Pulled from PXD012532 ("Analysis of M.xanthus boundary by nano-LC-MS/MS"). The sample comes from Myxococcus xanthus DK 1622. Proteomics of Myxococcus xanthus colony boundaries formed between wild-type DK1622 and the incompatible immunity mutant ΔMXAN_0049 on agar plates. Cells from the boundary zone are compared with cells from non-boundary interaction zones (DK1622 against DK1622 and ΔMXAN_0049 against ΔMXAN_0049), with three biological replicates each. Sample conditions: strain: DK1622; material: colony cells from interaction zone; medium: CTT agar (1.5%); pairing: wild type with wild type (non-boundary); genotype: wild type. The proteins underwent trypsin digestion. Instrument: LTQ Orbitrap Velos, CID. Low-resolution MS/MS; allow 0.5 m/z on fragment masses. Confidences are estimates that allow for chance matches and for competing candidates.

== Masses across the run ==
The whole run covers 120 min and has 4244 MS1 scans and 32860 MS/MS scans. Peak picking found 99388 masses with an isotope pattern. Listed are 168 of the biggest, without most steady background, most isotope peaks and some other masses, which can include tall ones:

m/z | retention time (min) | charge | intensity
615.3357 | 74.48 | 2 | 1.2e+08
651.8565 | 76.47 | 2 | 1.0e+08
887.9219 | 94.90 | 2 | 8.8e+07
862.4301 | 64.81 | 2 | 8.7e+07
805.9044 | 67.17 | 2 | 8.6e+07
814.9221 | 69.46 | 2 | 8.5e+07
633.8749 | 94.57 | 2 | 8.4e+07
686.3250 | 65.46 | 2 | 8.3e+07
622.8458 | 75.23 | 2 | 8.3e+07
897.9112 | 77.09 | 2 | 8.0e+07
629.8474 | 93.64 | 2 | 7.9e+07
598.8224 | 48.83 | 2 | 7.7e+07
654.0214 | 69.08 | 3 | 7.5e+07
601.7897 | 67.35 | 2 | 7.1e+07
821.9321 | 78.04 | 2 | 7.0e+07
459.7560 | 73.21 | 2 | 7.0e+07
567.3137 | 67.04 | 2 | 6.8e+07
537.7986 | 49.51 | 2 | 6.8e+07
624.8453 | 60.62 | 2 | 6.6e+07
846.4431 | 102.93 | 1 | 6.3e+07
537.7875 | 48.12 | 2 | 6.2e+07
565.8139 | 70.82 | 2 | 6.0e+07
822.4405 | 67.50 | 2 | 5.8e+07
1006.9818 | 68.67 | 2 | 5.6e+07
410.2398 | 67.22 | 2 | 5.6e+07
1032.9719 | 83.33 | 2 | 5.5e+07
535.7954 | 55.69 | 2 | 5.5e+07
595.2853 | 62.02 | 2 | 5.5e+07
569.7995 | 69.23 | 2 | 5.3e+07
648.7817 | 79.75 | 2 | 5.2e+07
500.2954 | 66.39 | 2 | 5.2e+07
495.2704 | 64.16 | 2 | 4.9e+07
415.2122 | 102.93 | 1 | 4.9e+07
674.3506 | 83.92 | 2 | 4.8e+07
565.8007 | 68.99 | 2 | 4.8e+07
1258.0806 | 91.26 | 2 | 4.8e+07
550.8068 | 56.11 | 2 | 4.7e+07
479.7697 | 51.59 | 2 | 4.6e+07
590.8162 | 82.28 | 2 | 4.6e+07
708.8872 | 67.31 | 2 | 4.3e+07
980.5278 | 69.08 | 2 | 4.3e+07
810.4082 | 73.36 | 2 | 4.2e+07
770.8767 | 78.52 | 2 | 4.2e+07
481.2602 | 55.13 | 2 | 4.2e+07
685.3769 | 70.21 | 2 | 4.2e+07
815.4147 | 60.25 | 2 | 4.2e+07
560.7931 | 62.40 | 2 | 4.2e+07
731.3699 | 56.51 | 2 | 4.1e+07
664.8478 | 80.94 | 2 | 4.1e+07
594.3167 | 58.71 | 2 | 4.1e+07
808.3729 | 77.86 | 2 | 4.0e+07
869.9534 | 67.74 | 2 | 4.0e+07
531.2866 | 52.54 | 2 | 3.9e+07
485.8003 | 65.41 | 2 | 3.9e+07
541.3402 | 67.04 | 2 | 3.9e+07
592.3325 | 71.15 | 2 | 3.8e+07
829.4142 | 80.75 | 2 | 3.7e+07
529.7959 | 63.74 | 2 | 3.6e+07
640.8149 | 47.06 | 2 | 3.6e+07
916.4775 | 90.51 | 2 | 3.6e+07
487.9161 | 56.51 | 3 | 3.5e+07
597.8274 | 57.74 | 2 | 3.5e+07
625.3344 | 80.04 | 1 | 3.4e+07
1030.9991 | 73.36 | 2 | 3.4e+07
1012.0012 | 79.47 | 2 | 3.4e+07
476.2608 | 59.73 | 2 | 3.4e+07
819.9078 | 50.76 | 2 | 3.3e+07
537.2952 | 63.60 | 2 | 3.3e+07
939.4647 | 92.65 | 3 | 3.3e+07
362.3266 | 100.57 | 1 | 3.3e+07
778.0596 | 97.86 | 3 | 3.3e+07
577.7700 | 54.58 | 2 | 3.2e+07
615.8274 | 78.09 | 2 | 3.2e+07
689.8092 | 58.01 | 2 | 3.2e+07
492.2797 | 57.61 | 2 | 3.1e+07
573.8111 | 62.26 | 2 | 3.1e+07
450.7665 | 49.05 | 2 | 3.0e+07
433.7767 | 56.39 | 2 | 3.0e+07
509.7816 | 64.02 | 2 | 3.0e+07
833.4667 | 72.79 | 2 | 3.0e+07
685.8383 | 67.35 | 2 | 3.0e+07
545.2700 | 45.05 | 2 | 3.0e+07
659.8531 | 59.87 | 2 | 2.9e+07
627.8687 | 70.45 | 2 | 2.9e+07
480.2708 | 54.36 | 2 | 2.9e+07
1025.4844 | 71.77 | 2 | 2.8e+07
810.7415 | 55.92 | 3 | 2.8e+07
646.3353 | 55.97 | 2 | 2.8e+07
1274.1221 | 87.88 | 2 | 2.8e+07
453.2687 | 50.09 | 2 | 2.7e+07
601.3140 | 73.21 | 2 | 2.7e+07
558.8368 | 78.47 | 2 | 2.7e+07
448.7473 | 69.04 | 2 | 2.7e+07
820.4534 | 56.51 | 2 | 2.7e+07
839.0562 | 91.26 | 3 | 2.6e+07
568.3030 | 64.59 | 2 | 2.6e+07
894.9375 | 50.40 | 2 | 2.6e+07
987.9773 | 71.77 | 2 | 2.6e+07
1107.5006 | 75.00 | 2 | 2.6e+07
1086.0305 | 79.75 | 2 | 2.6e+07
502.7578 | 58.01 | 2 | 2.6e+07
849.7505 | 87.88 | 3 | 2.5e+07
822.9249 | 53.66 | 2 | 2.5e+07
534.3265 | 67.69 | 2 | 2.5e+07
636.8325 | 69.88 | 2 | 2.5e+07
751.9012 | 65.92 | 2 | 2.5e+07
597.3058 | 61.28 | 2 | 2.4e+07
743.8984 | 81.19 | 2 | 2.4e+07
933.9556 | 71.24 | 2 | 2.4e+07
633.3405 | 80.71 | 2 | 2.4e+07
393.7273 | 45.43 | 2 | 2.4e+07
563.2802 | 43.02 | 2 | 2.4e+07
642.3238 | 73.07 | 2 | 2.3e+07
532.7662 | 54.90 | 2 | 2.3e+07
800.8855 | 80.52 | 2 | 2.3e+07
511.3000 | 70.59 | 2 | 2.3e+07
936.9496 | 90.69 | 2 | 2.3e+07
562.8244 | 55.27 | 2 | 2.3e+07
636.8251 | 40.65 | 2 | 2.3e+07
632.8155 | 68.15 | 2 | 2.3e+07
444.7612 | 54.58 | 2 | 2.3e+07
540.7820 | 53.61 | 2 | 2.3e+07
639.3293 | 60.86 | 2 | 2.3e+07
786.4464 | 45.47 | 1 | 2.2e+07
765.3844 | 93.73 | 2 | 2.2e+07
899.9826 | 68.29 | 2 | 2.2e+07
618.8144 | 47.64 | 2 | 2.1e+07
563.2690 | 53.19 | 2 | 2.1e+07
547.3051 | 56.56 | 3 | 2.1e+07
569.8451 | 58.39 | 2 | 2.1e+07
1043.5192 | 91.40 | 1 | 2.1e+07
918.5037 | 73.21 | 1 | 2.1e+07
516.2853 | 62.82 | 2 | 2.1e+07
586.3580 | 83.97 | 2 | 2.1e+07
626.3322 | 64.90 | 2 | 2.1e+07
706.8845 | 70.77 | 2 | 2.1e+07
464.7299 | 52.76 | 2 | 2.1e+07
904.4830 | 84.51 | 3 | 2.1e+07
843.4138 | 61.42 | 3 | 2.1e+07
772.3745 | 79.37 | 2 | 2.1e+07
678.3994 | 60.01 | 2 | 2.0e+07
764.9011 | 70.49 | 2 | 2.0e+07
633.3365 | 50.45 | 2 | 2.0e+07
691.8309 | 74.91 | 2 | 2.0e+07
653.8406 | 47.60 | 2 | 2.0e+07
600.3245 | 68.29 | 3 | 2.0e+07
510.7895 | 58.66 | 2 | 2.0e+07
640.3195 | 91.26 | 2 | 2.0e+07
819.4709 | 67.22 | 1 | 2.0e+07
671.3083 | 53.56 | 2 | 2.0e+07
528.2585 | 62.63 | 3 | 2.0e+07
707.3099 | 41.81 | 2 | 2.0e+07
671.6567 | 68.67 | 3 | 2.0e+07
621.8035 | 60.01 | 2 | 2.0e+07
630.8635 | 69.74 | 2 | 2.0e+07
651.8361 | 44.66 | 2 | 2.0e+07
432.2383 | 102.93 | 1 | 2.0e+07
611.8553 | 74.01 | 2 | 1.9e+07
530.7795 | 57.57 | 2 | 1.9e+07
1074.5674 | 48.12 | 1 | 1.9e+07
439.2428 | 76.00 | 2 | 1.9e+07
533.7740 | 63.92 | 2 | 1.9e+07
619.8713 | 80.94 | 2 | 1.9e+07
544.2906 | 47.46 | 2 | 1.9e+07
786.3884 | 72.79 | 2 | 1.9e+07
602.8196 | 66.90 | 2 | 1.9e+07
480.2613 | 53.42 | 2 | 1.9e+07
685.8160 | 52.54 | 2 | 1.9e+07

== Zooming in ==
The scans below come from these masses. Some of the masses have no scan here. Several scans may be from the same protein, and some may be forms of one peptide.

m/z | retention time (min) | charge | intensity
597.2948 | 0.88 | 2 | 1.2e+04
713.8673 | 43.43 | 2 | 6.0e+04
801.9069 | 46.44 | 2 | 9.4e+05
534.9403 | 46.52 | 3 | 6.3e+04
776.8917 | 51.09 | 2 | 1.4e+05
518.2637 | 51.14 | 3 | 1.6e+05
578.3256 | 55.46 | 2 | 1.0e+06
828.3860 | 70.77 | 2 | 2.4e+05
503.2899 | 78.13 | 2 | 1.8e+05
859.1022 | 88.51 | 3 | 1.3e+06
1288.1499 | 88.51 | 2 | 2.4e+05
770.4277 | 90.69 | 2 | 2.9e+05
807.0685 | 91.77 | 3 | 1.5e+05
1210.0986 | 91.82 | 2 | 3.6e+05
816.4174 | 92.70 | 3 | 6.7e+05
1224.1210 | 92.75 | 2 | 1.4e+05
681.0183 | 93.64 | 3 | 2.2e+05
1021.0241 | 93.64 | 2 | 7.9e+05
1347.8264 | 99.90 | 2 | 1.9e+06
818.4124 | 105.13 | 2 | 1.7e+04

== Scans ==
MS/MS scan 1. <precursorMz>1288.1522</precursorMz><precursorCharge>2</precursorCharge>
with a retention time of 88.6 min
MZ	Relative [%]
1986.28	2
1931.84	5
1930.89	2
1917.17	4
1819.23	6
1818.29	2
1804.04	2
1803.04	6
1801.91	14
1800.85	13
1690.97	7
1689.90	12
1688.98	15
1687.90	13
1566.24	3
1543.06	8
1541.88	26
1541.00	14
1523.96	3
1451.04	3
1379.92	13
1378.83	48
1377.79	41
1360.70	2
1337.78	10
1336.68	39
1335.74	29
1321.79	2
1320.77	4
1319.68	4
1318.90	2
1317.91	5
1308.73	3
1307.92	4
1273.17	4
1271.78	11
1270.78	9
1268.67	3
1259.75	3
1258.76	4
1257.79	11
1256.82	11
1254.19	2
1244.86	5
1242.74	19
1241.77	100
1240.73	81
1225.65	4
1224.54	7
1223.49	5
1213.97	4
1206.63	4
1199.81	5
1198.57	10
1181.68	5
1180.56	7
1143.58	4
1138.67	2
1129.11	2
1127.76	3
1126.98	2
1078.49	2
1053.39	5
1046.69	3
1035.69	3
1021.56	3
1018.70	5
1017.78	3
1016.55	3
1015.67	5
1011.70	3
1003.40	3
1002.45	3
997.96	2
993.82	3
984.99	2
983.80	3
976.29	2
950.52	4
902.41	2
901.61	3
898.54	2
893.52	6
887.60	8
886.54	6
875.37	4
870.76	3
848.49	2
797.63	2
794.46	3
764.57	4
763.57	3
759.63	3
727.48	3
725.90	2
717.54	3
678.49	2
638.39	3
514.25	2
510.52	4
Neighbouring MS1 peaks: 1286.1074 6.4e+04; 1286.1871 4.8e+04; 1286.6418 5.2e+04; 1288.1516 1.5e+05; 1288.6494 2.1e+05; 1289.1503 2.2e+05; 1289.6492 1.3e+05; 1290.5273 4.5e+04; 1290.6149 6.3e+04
Peaks accounted for: 886.54 y8 | 1015.67 y9 | 1143.58 y10 | 1240.73 y11 | 1377.79 y12 | 1541.00 y13 | 1687.90 y14 | 1035.69 b10 | 1198.57 b11 | 1335.74 b12 | 1180.56 b11-H2O | 1800.85 b16-NH3 | 1016.55 y9 isotope | 1181.68 b11-H2O isotope | 1688.98 y14 isotope | 1801.91 b16-NH3 isotope
Peptide: AGPVFTSDLFYHPQEQLNATLAR
P(correct): 0.99

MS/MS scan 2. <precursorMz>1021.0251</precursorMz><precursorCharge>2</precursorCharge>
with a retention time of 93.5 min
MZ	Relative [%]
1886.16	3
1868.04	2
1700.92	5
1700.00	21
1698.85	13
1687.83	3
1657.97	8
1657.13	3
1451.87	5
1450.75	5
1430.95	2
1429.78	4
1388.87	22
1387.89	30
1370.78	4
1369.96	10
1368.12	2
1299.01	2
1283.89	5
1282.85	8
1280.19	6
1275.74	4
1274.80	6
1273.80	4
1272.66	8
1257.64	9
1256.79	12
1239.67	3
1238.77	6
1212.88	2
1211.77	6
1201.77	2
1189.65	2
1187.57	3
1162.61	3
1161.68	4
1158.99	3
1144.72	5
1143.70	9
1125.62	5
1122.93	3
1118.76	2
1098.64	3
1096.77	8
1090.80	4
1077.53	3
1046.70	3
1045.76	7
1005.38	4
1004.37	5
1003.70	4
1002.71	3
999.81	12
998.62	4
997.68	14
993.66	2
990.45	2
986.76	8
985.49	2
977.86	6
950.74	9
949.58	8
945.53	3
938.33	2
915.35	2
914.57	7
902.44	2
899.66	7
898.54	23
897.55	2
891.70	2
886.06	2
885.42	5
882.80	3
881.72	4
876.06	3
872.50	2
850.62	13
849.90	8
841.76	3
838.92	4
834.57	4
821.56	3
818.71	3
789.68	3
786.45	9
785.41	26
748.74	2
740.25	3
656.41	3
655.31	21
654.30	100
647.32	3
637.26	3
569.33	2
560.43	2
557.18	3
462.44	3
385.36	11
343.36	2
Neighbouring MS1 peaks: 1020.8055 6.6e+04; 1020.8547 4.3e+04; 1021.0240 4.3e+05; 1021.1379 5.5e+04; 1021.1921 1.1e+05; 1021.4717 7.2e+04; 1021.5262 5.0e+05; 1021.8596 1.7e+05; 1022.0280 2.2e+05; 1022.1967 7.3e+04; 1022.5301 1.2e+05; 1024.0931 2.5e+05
Peaks accounted for: 385.36 y3 | 654.30 y6 | 785.41 y7 | 898.54 y8 | 997.68 y9 | 1096.77 y10 | 1211.77 y11 | 1282.85 y12 | 1429.78 y13 | 1698.85 y16 | 343.36 b4 | 945.53 b10 | 1143.70 b12 | 1256.79 b13 | 1387.89 b14 | 1125.62 b12-H2O | 1238.77 b13-H2O | 655.31 y6 isotope | 786.45 y7 isotope | 899.66 y8 isotope | 998.62 y9 isotope | 1144.72 b12 isotope | 1212.88 y11 isotope | 1239.67 b13-H2O isotope | 1257.64 b13 isotope | 1283.89 y12 isotope | 1388.87 b14 isotope | 1430.95 y13 isotope
Peptide: ISAAPGDFADVVLMPGDPLR
P(correct): 0.99

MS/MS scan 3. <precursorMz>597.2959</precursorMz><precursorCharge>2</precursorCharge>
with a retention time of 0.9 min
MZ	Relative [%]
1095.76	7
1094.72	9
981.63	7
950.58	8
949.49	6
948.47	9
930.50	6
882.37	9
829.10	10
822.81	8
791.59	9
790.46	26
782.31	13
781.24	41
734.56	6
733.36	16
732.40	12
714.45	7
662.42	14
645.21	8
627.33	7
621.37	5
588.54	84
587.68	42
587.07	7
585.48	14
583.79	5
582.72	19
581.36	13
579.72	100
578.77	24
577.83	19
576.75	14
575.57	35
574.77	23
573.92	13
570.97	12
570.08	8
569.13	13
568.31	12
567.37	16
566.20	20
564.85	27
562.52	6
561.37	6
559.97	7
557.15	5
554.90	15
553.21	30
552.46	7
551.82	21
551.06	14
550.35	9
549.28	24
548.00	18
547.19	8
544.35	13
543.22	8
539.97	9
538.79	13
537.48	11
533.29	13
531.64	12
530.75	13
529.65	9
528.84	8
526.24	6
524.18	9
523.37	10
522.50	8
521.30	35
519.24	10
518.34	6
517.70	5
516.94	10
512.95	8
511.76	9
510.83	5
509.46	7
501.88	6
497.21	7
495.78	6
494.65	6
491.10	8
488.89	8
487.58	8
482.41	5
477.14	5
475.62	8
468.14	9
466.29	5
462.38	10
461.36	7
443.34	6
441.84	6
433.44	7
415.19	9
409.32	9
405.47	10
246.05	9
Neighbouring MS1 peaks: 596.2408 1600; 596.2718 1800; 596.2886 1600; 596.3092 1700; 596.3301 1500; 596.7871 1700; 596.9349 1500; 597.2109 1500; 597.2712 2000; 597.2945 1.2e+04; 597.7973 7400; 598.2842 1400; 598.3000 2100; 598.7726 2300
Peaks accounted for: 246.05 y2 | 462.38 y4 | 549.28 y5 | 662.42 y6 | 733.36 y7 | 790.46 y8 | 950.58 y9 | 519.24 y10 2+ | 548.00 y11 2+ | 461.36 b5 | 645.21 b7 | 732.40 b8 | 948.47 b10 | 443.34 b5-H2O | 627.33 b7-H2O | 714.45 b8-H2O | 930.50 b10-H2O | 588.54 parent-H2O 2+ | 550.35 y5 isotope | 791.59 y8 isotope | 949.49 b10 isotope
Peptide: VGSC(+57.02)GALSTDVK
P(correct): 0.99

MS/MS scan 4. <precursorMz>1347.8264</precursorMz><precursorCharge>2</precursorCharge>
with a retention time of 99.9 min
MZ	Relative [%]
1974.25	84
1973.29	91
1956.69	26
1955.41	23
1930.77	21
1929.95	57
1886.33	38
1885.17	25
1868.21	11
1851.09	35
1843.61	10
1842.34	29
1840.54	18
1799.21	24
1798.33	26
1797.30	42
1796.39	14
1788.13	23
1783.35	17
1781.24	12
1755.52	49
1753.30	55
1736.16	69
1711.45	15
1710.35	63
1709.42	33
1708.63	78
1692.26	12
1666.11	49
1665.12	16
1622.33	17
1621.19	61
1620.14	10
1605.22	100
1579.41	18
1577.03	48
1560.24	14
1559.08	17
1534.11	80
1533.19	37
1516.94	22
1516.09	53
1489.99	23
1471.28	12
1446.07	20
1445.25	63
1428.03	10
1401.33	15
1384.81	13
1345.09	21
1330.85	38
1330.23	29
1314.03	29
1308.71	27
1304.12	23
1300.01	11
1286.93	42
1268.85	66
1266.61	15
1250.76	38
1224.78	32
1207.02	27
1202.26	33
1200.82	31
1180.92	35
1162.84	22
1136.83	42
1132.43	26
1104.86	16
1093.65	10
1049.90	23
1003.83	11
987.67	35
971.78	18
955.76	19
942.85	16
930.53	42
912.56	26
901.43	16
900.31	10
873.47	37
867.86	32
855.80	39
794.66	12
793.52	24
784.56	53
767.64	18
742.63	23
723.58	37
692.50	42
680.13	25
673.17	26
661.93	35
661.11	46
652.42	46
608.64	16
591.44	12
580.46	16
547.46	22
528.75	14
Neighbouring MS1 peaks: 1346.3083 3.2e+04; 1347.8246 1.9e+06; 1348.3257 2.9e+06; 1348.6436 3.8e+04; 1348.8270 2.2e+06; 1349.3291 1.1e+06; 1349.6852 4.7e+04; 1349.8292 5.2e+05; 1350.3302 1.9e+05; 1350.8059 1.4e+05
Peaks accounted for: none made
Peptide: unidentified

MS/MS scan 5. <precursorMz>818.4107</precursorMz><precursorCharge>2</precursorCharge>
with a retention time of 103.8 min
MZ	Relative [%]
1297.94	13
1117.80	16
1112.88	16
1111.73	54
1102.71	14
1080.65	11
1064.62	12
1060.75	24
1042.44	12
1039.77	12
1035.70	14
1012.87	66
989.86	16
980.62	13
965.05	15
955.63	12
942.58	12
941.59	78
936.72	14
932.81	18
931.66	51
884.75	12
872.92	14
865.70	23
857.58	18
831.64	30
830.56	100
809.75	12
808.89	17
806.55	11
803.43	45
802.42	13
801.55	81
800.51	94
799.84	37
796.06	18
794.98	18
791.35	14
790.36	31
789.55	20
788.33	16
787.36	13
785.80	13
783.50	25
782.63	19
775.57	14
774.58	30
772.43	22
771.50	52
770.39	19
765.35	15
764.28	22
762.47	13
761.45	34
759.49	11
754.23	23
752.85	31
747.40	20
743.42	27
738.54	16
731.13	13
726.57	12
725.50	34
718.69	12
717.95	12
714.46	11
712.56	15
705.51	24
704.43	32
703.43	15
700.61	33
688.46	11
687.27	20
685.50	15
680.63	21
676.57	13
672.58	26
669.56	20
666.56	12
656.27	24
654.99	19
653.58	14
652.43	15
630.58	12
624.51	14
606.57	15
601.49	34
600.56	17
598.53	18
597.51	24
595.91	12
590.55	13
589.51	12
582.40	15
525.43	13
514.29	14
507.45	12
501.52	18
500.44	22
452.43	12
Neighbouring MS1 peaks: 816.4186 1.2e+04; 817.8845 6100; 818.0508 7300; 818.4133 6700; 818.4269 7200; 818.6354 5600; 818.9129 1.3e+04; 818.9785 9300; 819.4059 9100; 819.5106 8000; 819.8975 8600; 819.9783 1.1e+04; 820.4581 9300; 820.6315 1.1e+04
Peaks accounted for: none made
Peptide: no reliable match

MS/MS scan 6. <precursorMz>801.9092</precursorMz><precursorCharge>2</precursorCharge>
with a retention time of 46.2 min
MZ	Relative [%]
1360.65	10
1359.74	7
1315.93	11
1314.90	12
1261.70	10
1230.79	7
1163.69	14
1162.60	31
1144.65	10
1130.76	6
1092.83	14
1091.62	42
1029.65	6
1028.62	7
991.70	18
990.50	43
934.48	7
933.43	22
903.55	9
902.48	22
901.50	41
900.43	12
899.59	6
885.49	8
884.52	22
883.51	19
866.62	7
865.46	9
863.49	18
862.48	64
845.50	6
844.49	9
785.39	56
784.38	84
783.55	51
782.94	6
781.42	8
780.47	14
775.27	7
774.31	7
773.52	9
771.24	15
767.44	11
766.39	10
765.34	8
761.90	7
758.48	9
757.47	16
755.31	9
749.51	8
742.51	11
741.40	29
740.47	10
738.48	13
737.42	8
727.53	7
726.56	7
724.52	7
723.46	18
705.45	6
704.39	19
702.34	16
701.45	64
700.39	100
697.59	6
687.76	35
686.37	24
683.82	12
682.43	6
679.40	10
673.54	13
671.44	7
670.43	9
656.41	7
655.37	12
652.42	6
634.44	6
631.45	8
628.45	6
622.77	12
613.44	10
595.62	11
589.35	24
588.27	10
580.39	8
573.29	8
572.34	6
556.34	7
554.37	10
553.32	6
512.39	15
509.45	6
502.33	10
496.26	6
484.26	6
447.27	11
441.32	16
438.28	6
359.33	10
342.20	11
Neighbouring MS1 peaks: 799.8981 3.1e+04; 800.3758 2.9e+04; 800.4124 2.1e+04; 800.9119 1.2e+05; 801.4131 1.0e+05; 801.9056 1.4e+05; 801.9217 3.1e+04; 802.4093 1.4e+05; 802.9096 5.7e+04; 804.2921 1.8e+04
Peaks accounted for: 502.33 y4 | 589.35 y5 | 704.39 y6 | 862.48 y8 | 933.43 y9 | 990.50 y10 | 1091.62 y11 | 1162.60 y12 | 1261.70 y13 | 631.45 y13 2+ | 687.76 y14 2+ | 737.42 y15 2+ | 342.20 b3 | 441.32 b4 | 512.39 b5 | 613.44 b6 | 670.43 b7 | 741.40 b8 | 899.59 b10 | 572.34 y5-NH3 | 686.37 y6-H2O | 652.42 b7-H2O | 723.46 b8-H2O | 780.47 b9-H2O | 705.45 y6 isotope | 724.52 b8-H2O isotope | 742.51 b8 isotope | 781.42 b9-H2O isotope | 863.49 y8 isotope | 934.48 y9 isotope | 1163.69 y12 isotope
Peptide: EVIVATGAGTDSNVNR
P(correct): 0.99

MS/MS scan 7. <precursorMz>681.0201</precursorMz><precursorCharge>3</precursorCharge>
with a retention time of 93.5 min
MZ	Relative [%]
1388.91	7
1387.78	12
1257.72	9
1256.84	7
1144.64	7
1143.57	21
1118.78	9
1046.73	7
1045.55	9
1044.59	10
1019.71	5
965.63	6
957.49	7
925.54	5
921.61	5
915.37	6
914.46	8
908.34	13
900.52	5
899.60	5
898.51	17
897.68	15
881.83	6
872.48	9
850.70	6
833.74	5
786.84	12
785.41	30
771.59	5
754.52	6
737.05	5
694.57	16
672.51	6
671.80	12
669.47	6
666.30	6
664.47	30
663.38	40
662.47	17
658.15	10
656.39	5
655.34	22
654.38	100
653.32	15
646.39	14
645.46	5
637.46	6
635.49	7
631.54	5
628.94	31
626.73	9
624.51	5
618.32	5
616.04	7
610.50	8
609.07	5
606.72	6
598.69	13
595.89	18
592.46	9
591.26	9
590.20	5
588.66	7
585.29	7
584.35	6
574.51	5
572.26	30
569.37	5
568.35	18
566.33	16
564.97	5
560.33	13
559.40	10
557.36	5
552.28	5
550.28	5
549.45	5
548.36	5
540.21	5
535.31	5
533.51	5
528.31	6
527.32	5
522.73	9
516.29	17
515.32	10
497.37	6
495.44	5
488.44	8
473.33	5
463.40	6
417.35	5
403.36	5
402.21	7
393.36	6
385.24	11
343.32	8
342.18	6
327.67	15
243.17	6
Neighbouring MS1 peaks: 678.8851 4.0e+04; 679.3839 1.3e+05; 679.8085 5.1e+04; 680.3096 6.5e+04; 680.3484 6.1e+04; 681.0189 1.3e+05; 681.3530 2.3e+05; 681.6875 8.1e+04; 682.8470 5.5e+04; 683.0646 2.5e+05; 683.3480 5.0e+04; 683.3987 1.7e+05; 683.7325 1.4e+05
Same neutral mass as scan 2, at another charge and at about the same time. Shared peaks include scan 2's b4, b12, b14, y3, y6, y7 and y8.
Peaks accounted for: 385.24 y3 | 557.36 y5 | 654.38 y6 | 327.67 y6 2+ | 785.41 y7 | 898.51 y8 | 343.32 b4 | 497.37 b6 | 473.33 b10 2+ | 1044.59 b11 | 522.73 b11 2+ | 1143.57 b12 | 572.26 b12 2+ | 628.94 b13 2+ | 1387.78 b14 | 694.57 b14 2+ | 584.35 a7 | 655.34 y6 isotope | 899.60 y8 isotope | 1144.64 b12 isotope | 1388.91 b14 isotope
Peptide: ISAAPGDFADVVLMPGDPLR
P(correct): 0.99

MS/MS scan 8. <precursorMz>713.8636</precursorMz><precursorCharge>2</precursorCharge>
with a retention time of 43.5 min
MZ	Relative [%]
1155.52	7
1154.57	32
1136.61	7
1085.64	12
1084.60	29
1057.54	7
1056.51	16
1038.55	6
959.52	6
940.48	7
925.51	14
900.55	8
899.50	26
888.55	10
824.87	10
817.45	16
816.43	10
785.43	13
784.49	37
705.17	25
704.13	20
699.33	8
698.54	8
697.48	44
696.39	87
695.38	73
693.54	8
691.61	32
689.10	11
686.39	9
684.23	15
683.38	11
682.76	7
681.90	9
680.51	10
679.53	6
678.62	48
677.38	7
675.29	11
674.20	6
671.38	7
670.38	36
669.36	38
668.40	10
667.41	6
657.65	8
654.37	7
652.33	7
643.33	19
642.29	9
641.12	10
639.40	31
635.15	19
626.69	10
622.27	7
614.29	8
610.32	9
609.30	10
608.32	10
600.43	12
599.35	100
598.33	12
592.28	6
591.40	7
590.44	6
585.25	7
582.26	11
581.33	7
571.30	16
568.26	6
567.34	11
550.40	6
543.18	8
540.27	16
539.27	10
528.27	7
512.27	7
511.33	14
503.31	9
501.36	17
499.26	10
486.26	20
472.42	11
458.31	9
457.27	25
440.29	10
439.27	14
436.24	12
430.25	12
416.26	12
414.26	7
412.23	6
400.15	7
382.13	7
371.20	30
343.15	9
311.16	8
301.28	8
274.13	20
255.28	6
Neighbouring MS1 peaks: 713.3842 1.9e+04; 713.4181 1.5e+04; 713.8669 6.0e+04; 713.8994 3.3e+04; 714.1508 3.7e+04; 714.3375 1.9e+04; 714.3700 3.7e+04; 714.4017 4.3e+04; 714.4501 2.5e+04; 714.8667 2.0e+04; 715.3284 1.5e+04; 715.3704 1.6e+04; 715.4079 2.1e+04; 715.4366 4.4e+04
Peaks accounted for: 274.13 y2 | 371.20 y3 | 472.42 y4 | 784.49 y7 | 899.50 y8 | 1084.60 y10 | 599.35 y11 2+ | 343.15 b4 | 400.15 b5 | 528.27 b6 | 643.33 b7 | 1056.51 b11 | 669.36 y6-H2O | 511.33 b6-NH3 | 1038.55 b11-H2O | 1136.61 b12-NH3 | 705.17 parent-H2O 2+ | 785.43 y7 isotope | 900.55 y8 isotope | 1057.54 b11 isotope | 1085.64 y10 isotope
Peptide: SAALGQDPNTTPVR
P(correct): 0.99

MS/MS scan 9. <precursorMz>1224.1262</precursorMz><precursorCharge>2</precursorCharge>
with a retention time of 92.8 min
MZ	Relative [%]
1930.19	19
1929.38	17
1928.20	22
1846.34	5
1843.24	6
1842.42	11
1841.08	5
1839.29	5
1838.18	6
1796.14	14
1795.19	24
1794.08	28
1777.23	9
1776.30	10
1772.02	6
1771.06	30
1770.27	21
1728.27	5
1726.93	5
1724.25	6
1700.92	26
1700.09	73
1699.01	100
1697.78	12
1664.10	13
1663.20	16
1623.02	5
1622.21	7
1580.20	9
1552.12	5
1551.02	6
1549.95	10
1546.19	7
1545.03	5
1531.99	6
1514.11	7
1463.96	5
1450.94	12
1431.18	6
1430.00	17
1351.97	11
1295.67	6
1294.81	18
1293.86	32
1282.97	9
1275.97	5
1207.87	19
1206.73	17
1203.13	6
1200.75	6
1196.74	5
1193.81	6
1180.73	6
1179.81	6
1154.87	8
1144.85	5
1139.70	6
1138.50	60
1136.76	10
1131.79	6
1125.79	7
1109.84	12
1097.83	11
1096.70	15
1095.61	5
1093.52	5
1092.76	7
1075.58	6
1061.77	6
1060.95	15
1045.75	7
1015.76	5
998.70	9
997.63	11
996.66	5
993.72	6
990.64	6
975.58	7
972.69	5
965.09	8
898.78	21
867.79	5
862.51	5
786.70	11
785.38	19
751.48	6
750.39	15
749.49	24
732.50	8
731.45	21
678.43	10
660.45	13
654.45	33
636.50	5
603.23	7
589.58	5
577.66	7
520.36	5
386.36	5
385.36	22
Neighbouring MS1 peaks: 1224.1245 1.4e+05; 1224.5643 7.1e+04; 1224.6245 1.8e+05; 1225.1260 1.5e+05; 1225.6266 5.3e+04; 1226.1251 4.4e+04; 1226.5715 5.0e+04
Relative to scan 7, the neutral mass is about 406.20 Da heavier. Shared peaks include scan 7's y3, y6, y7 and y8. Moved by the same mass: scan 7's b4 to 749.49 (b8 here), b11 to 1450.94 (b15 here), b12 to 1549.95 (b16 here), b14 to 1794.08 (b18 here).
Peaks accounted for: 385.36 y3 | 654.45 y6 | 785.38 y7 | 898.78 y8 | 997.63 y9 | 1096.70 y10 | 1282.97 y12 | 1430.00 y13 | 1545.03 y14 | 1699.01 y16 | 1770.27 y17 | 1841.08 y18 | 1928.20 y19 | 1138.50 y22 2+ | 520.36 b5 | 678.43 b7 | 749.49 b8 | 1351.97 b14 | 1450.94 b15 | 1549.95 b16 | 1663.20 b17 | 1794.08 b18 | 636.50 y6-H2O | 1193.81 y11-H2O | 589.58 b6-H2O | 660.45 b7-H2O | 731.45 b8-H2O | 1531.99 b16-H2O | 990.64 a11 | 386.36 y3 isotope | 732.50 b8-H2O isotope | 750.39 b8 isotope | 1097.83 y10 isotope | 1431.18 y13 isotope | 1551.02 b16 isotope | 1664.10 b17 isotope | 1700.09 y16 isotope | 1795.19 b18 isotope | 1929.38 y19 isotope
Peptide: ATPHISAAPGDFADVVLMPGDPLR
P(correct): 0.99

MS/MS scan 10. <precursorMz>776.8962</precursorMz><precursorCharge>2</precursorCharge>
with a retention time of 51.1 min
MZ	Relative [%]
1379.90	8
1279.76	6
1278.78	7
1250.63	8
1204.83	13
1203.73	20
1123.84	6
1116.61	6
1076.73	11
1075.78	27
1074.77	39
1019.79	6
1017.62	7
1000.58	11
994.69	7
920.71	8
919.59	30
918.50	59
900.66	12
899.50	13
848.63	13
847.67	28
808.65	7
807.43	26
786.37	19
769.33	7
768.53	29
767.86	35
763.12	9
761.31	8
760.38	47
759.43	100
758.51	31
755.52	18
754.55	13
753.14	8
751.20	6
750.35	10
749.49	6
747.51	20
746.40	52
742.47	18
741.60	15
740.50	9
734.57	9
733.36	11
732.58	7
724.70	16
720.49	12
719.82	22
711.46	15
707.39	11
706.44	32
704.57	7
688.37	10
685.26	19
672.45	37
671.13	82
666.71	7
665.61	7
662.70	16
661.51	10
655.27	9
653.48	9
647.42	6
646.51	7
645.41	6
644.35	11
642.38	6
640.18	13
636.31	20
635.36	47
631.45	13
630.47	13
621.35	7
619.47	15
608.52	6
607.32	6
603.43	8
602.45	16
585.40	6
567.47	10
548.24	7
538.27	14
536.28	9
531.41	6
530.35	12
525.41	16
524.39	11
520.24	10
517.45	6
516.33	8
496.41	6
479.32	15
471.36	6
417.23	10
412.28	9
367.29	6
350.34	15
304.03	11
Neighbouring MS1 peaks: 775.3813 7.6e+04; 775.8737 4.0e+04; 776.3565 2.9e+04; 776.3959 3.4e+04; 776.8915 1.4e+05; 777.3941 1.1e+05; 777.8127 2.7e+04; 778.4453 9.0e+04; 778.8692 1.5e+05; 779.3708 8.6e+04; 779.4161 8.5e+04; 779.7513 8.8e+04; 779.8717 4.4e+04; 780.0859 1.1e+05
Peaks accounted for: 520.24 y4 | 746.40 y6 | 918.50 y8 | 1017.62 y9 | 1074.77 y10 | 1203.73 y11 | 602.45 y11 2+ | 671.13 y12 2+ | 720.49 y13 2+ | 350.34 b3 | 479.32 b4 | 536.28 b5 | 635.36 b6 | 706.44 b7 | 807.43 b8 | 1000.58 y9-NH3 | 688.37 b7-H2O | 607.32 a6 | 767.86 parent-H2O 2+ | 636.31 b6 isotope | 707.39 b7 isotope | 747.51 y6 isotope | 919.59 y8 isotope | 1075.78 y10 isotope | 1204.83 y11 isotope
Peptide: LVHEGVATPEMVDR
P(correct): 0.99

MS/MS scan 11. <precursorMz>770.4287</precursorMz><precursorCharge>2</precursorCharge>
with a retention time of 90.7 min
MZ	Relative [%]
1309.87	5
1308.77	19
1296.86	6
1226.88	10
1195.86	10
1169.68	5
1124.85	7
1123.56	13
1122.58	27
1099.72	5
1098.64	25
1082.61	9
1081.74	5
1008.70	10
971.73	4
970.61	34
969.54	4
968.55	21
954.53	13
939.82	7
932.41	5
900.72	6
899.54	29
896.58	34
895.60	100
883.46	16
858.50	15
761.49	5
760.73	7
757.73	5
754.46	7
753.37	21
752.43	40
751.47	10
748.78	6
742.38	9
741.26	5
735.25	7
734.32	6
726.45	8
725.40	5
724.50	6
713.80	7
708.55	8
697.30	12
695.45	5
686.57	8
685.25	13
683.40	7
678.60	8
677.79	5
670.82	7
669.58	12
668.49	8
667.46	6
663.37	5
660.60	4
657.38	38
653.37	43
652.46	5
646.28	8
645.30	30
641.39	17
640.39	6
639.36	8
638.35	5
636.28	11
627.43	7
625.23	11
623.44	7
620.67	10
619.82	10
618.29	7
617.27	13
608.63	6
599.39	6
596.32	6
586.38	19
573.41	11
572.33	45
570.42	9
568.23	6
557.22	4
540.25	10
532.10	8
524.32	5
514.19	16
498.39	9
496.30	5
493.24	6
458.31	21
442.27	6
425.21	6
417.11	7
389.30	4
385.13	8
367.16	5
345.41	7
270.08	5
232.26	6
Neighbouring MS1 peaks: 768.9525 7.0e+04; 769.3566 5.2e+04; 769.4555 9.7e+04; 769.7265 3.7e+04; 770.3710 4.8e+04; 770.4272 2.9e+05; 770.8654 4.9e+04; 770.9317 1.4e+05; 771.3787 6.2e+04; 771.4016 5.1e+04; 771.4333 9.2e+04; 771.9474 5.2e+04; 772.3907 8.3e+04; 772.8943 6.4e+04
Peaks accounted for: 232.26 y2 | 458.31 y4 | 586.38 y5 | 657.38 y6 | 899.54 y8 | 970.61 y9 | 1098.64 y10 | 1169.68 y11 | 678.60 y13 2+ | 442.27 b5 | 570.42 b6 | 641.39 b7 | 883.46 b9 | 954.53 b10 | 1082.61 b11 | 1308.77 b13 | 639.36 y6-H2O | 752.43 b8-H2O | 742.38 a8 | 900.72 y8 isotope | 971.73 y9 isotope | 1099.72 y10 isotope | 1309.87 b13 isotope
Peptide: IAEGAQAELAQLLGR
P(correct): 0.99

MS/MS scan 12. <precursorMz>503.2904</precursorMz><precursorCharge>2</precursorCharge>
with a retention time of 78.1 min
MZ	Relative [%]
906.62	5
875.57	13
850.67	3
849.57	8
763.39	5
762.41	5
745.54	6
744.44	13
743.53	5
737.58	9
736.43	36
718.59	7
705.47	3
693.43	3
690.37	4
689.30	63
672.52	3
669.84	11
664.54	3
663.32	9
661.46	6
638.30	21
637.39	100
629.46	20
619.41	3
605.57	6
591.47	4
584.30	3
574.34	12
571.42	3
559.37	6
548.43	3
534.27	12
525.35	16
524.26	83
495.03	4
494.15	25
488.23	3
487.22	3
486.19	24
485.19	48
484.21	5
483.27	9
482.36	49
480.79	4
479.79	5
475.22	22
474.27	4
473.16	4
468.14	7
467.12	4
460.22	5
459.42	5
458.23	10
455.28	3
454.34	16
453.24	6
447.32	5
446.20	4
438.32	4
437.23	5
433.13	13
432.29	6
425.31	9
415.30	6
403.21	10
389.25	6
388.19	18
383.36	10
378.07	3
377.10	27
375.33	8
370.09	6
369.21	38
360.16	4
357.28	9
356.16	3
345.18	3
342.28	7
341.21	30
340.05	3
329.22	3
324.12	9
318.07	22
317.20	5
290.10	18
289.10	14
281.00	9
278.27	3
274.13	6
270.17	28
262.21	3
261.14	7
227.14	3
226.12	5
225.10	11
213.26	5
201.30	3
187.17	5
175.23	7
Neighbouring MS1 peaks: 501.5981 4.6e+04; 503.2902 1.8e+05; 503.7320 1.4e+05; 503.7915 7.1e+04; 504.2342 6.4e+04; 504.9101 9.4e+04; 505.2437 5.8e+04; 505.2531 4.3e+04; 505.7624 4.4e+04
Peaks accounted for: 175.23 y1 | 290.10 y2 | 377.10 y3 | 524.26 y4 | 637.39 y5 | 736.43 y6 | 849.57 y7 | 425.31 y7 2+ | 906.62 y8 | 270.17 b3 | 482.36 b5 | 629.46 b6 | 619.41 y5-H2O | 494.15 parent-H2O 2+ | 378.07 y3 isotope | 483.27 b5 isotope | 525.35 y4 isotope | 638.30 y5 isotope | 737.58 y6 isotope | 850.67 y7 isotope
Peptide: VGLVLFSDR
P(correct): 0.99

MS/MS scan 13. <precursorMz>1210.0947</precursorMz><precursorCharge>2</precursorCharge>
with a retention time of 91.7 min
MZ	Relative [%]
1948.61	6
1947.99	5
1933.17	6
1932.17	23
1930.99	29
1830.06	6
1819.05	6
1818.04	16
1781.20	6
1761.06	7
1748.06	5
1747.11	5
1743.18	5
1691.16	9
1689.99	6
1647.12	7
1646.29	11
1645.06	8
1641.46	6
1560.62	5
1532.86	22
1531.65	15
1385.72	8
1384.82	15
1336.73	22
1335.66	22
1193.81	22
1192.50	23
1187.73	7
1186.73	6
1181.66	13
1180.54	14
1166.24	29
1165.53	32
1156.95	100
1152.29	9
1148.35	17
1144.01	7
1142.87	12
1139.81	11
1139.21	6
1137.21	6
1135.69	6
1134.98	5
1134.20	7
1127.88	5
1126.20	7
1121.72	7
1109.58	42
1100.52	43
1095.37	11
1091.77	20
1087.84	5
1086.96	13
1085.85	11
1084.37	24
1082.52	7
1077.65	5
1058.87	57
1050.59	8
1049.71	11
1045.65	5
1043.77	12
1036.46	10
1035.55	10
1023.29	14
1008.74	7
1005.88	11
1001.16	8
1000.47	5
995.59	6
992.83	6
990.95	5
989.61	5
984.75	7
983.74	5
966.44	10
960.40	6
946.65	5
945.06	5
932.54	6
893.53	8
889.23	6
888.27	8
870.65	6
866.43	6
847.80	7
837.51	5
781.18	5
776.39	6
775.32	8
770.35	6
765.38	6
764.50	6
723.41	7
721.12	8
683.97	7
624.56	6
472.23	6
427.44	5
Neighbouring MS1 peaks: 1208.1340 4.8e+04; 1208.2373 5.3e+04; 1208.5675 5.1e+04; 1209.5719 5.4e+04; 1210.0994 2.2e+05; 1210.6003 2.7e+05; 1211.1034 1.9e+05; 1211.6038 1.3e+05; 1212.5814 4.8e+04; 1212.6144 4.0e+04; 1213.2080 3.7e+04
Relative to scan 1, this peptide measures about 156.11 Da lighter. Shared peaks include that scan's b10 and b12. Moved by the same mass: that scan's y11 to 1084.37 (y10 here), y13 to 1384.82 (y12 here), y14 to 1531.65 (y13 here).
Peaks accounted for: 1084.37 y10 | 1384.82 y12 | 1531.65 y13 | 1645.06 y14 | 1947.99 y17 | 775.32 b8 | 1035.55 b10 | 1335.66 b12 | 1560.62 b14 | 1689.99 b15 | 1818.04 b16 | 1930.99 b17 | 1023.29 b18 2+ | 1058.87 b19 2+ | 870.65 b9-H2O | 1180.54 b11-H2O | 1532.86 a14 | 1165.53 b21 2+ or y21-H2O 2+ | 1336.73 b12 isotope | 1385.72 y12 isotope | 1819.05 b16 isotope | 1932.17 b17 isotope
Peptide: AGPVFTSDLFYHPQEQLNATLA
P(correct): 0.99

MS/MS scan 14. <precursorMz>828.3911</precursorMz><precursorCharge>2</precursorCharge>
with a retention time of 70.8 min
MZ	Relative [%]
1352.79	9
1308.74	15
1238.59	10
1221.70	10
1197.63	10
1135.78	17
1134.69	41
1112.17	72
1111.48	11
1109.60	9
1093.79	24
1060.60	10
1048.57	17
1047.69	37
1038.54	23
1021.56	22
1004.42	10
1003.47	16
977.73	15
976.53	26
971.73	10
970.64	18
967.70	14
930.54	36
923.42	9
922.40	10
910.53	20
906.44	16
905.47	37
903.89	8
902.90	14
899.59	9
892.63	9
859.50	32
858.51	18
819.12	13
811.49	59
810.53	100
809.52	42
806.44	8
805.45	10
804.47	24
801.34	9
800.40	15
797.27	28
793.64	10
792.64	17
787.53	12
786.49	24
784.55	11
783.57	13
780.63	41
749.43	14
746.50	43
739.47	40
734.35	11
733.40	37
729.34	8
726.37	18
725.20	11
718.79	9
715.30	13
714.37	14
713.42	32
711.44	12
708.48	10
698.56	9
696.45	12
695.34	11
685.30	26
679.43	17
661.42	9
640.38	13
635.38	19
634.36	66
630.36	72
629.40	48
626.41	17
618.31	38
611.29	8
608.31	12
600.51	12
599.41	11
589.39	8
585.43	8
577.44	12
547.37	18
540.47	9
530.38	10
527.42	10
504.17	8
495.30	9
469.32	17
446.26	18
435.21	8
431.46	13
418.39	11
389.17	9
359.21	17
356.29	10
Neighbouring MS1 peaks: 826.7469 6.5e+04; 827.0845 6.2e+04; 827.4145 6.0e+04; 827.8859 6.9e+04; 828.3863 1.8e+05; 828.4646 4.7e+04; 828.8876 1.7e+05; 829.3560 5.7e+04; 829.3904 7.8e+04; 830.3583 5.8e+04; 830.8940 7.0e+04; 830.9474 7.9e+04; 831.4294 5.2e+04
Peaks accounted for: 418.39 y3 | 618.31 y5 | 746.50 y6 | 859.50 y7 | 930.54 y8 | 1221.70 y10 | 749.43 y12 2+ | 435.21 b4 | 726.37 b6 | 910.53 b8 | 1038.54 b9 | 1109.60 b10 | 1238.59 b11 | 729.34 y6-NH3 | 1021.56 b9-NH3 | 547.37 y4 or y9 2+
Peptide: SAFEQYALQAENER
P(correct): 0.99

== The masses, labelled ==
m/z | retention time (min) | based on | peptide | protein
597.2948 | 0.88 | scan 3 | VGSC(+57.02)GALSTDVK | deoD
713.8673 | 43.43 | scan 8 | SAALGQDPNTTPVR | CBS domain protein (Q1D9V2)
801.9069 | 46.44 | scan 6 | EVIVATGAGTDSNVNR | deoD
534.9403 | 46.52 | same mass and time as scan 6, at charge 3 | EVIVATGAGTDSNVNR | deoD
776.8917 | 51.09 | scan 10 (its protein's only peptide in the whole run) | LVHEGVATPEMVDR | 3-hydroxyacyl-CoA dehydrogenase (Q1DAC1) (rests on one peptide)
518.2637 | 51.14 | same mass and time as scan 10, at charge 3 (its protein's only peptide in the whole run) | LVHEGVATPEMVDR | 3-hydroxyacyl-CoA dehydrogenase (Q1DAC1) (rests on one peptide)
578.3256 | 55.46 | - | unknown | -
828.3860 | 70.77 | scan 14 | SAFEQYALQAENER | hsfB
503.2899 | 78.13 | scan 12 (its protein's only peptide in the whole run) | VGLVLFSDR | VWFA domain-containing protein (Q1D0M0) (rests on one peptide)
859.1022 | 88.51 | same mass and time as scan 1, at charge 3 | AGPVFTSDLFYHPQEQLNATLAR | deoD
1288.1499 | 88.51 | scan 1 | AGPVFTSDLFYHPQEQLNATLAR | deoD
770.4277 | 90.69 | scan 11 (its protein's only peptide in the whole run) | IAEGAQAELAQLLGR | CRM domain-containing protein (Q1DDA8) (rests on one peptide)
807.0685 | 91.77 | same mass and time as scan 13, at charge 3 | AGPVFTSDLFYHPQEQLNATLA | deoD
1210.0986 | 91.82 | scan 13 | AGPVFTSDLFYHPQEQLNATLA | deoD
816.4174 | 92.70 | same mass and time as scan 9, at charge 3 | ATPHISAAPGDFADVVLMPGDPLR | deoD
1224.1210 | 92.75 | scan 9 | ATPHISAAPGDFADVVLMPGDPLR | deoD
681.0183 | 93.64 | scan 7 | ISAAPGDFADVVLMPGDPLR | deoD
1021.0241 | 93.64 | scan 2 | ISAAPGDFADVVLMPGDPLR | deoD
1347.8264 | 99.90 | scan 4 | unknown | -
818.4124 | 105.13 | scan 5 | unknown | -

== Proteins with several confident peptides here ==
- Scans 1, 2, 3, 6, 7, 9 and 13: 6 peptides of Purine nucleoside phosphorylase DeoD-type (deoD, Q1D9Z7). These scans cover residues 2-25, 89-100, 103-118 and 151-173 of its 239 residues.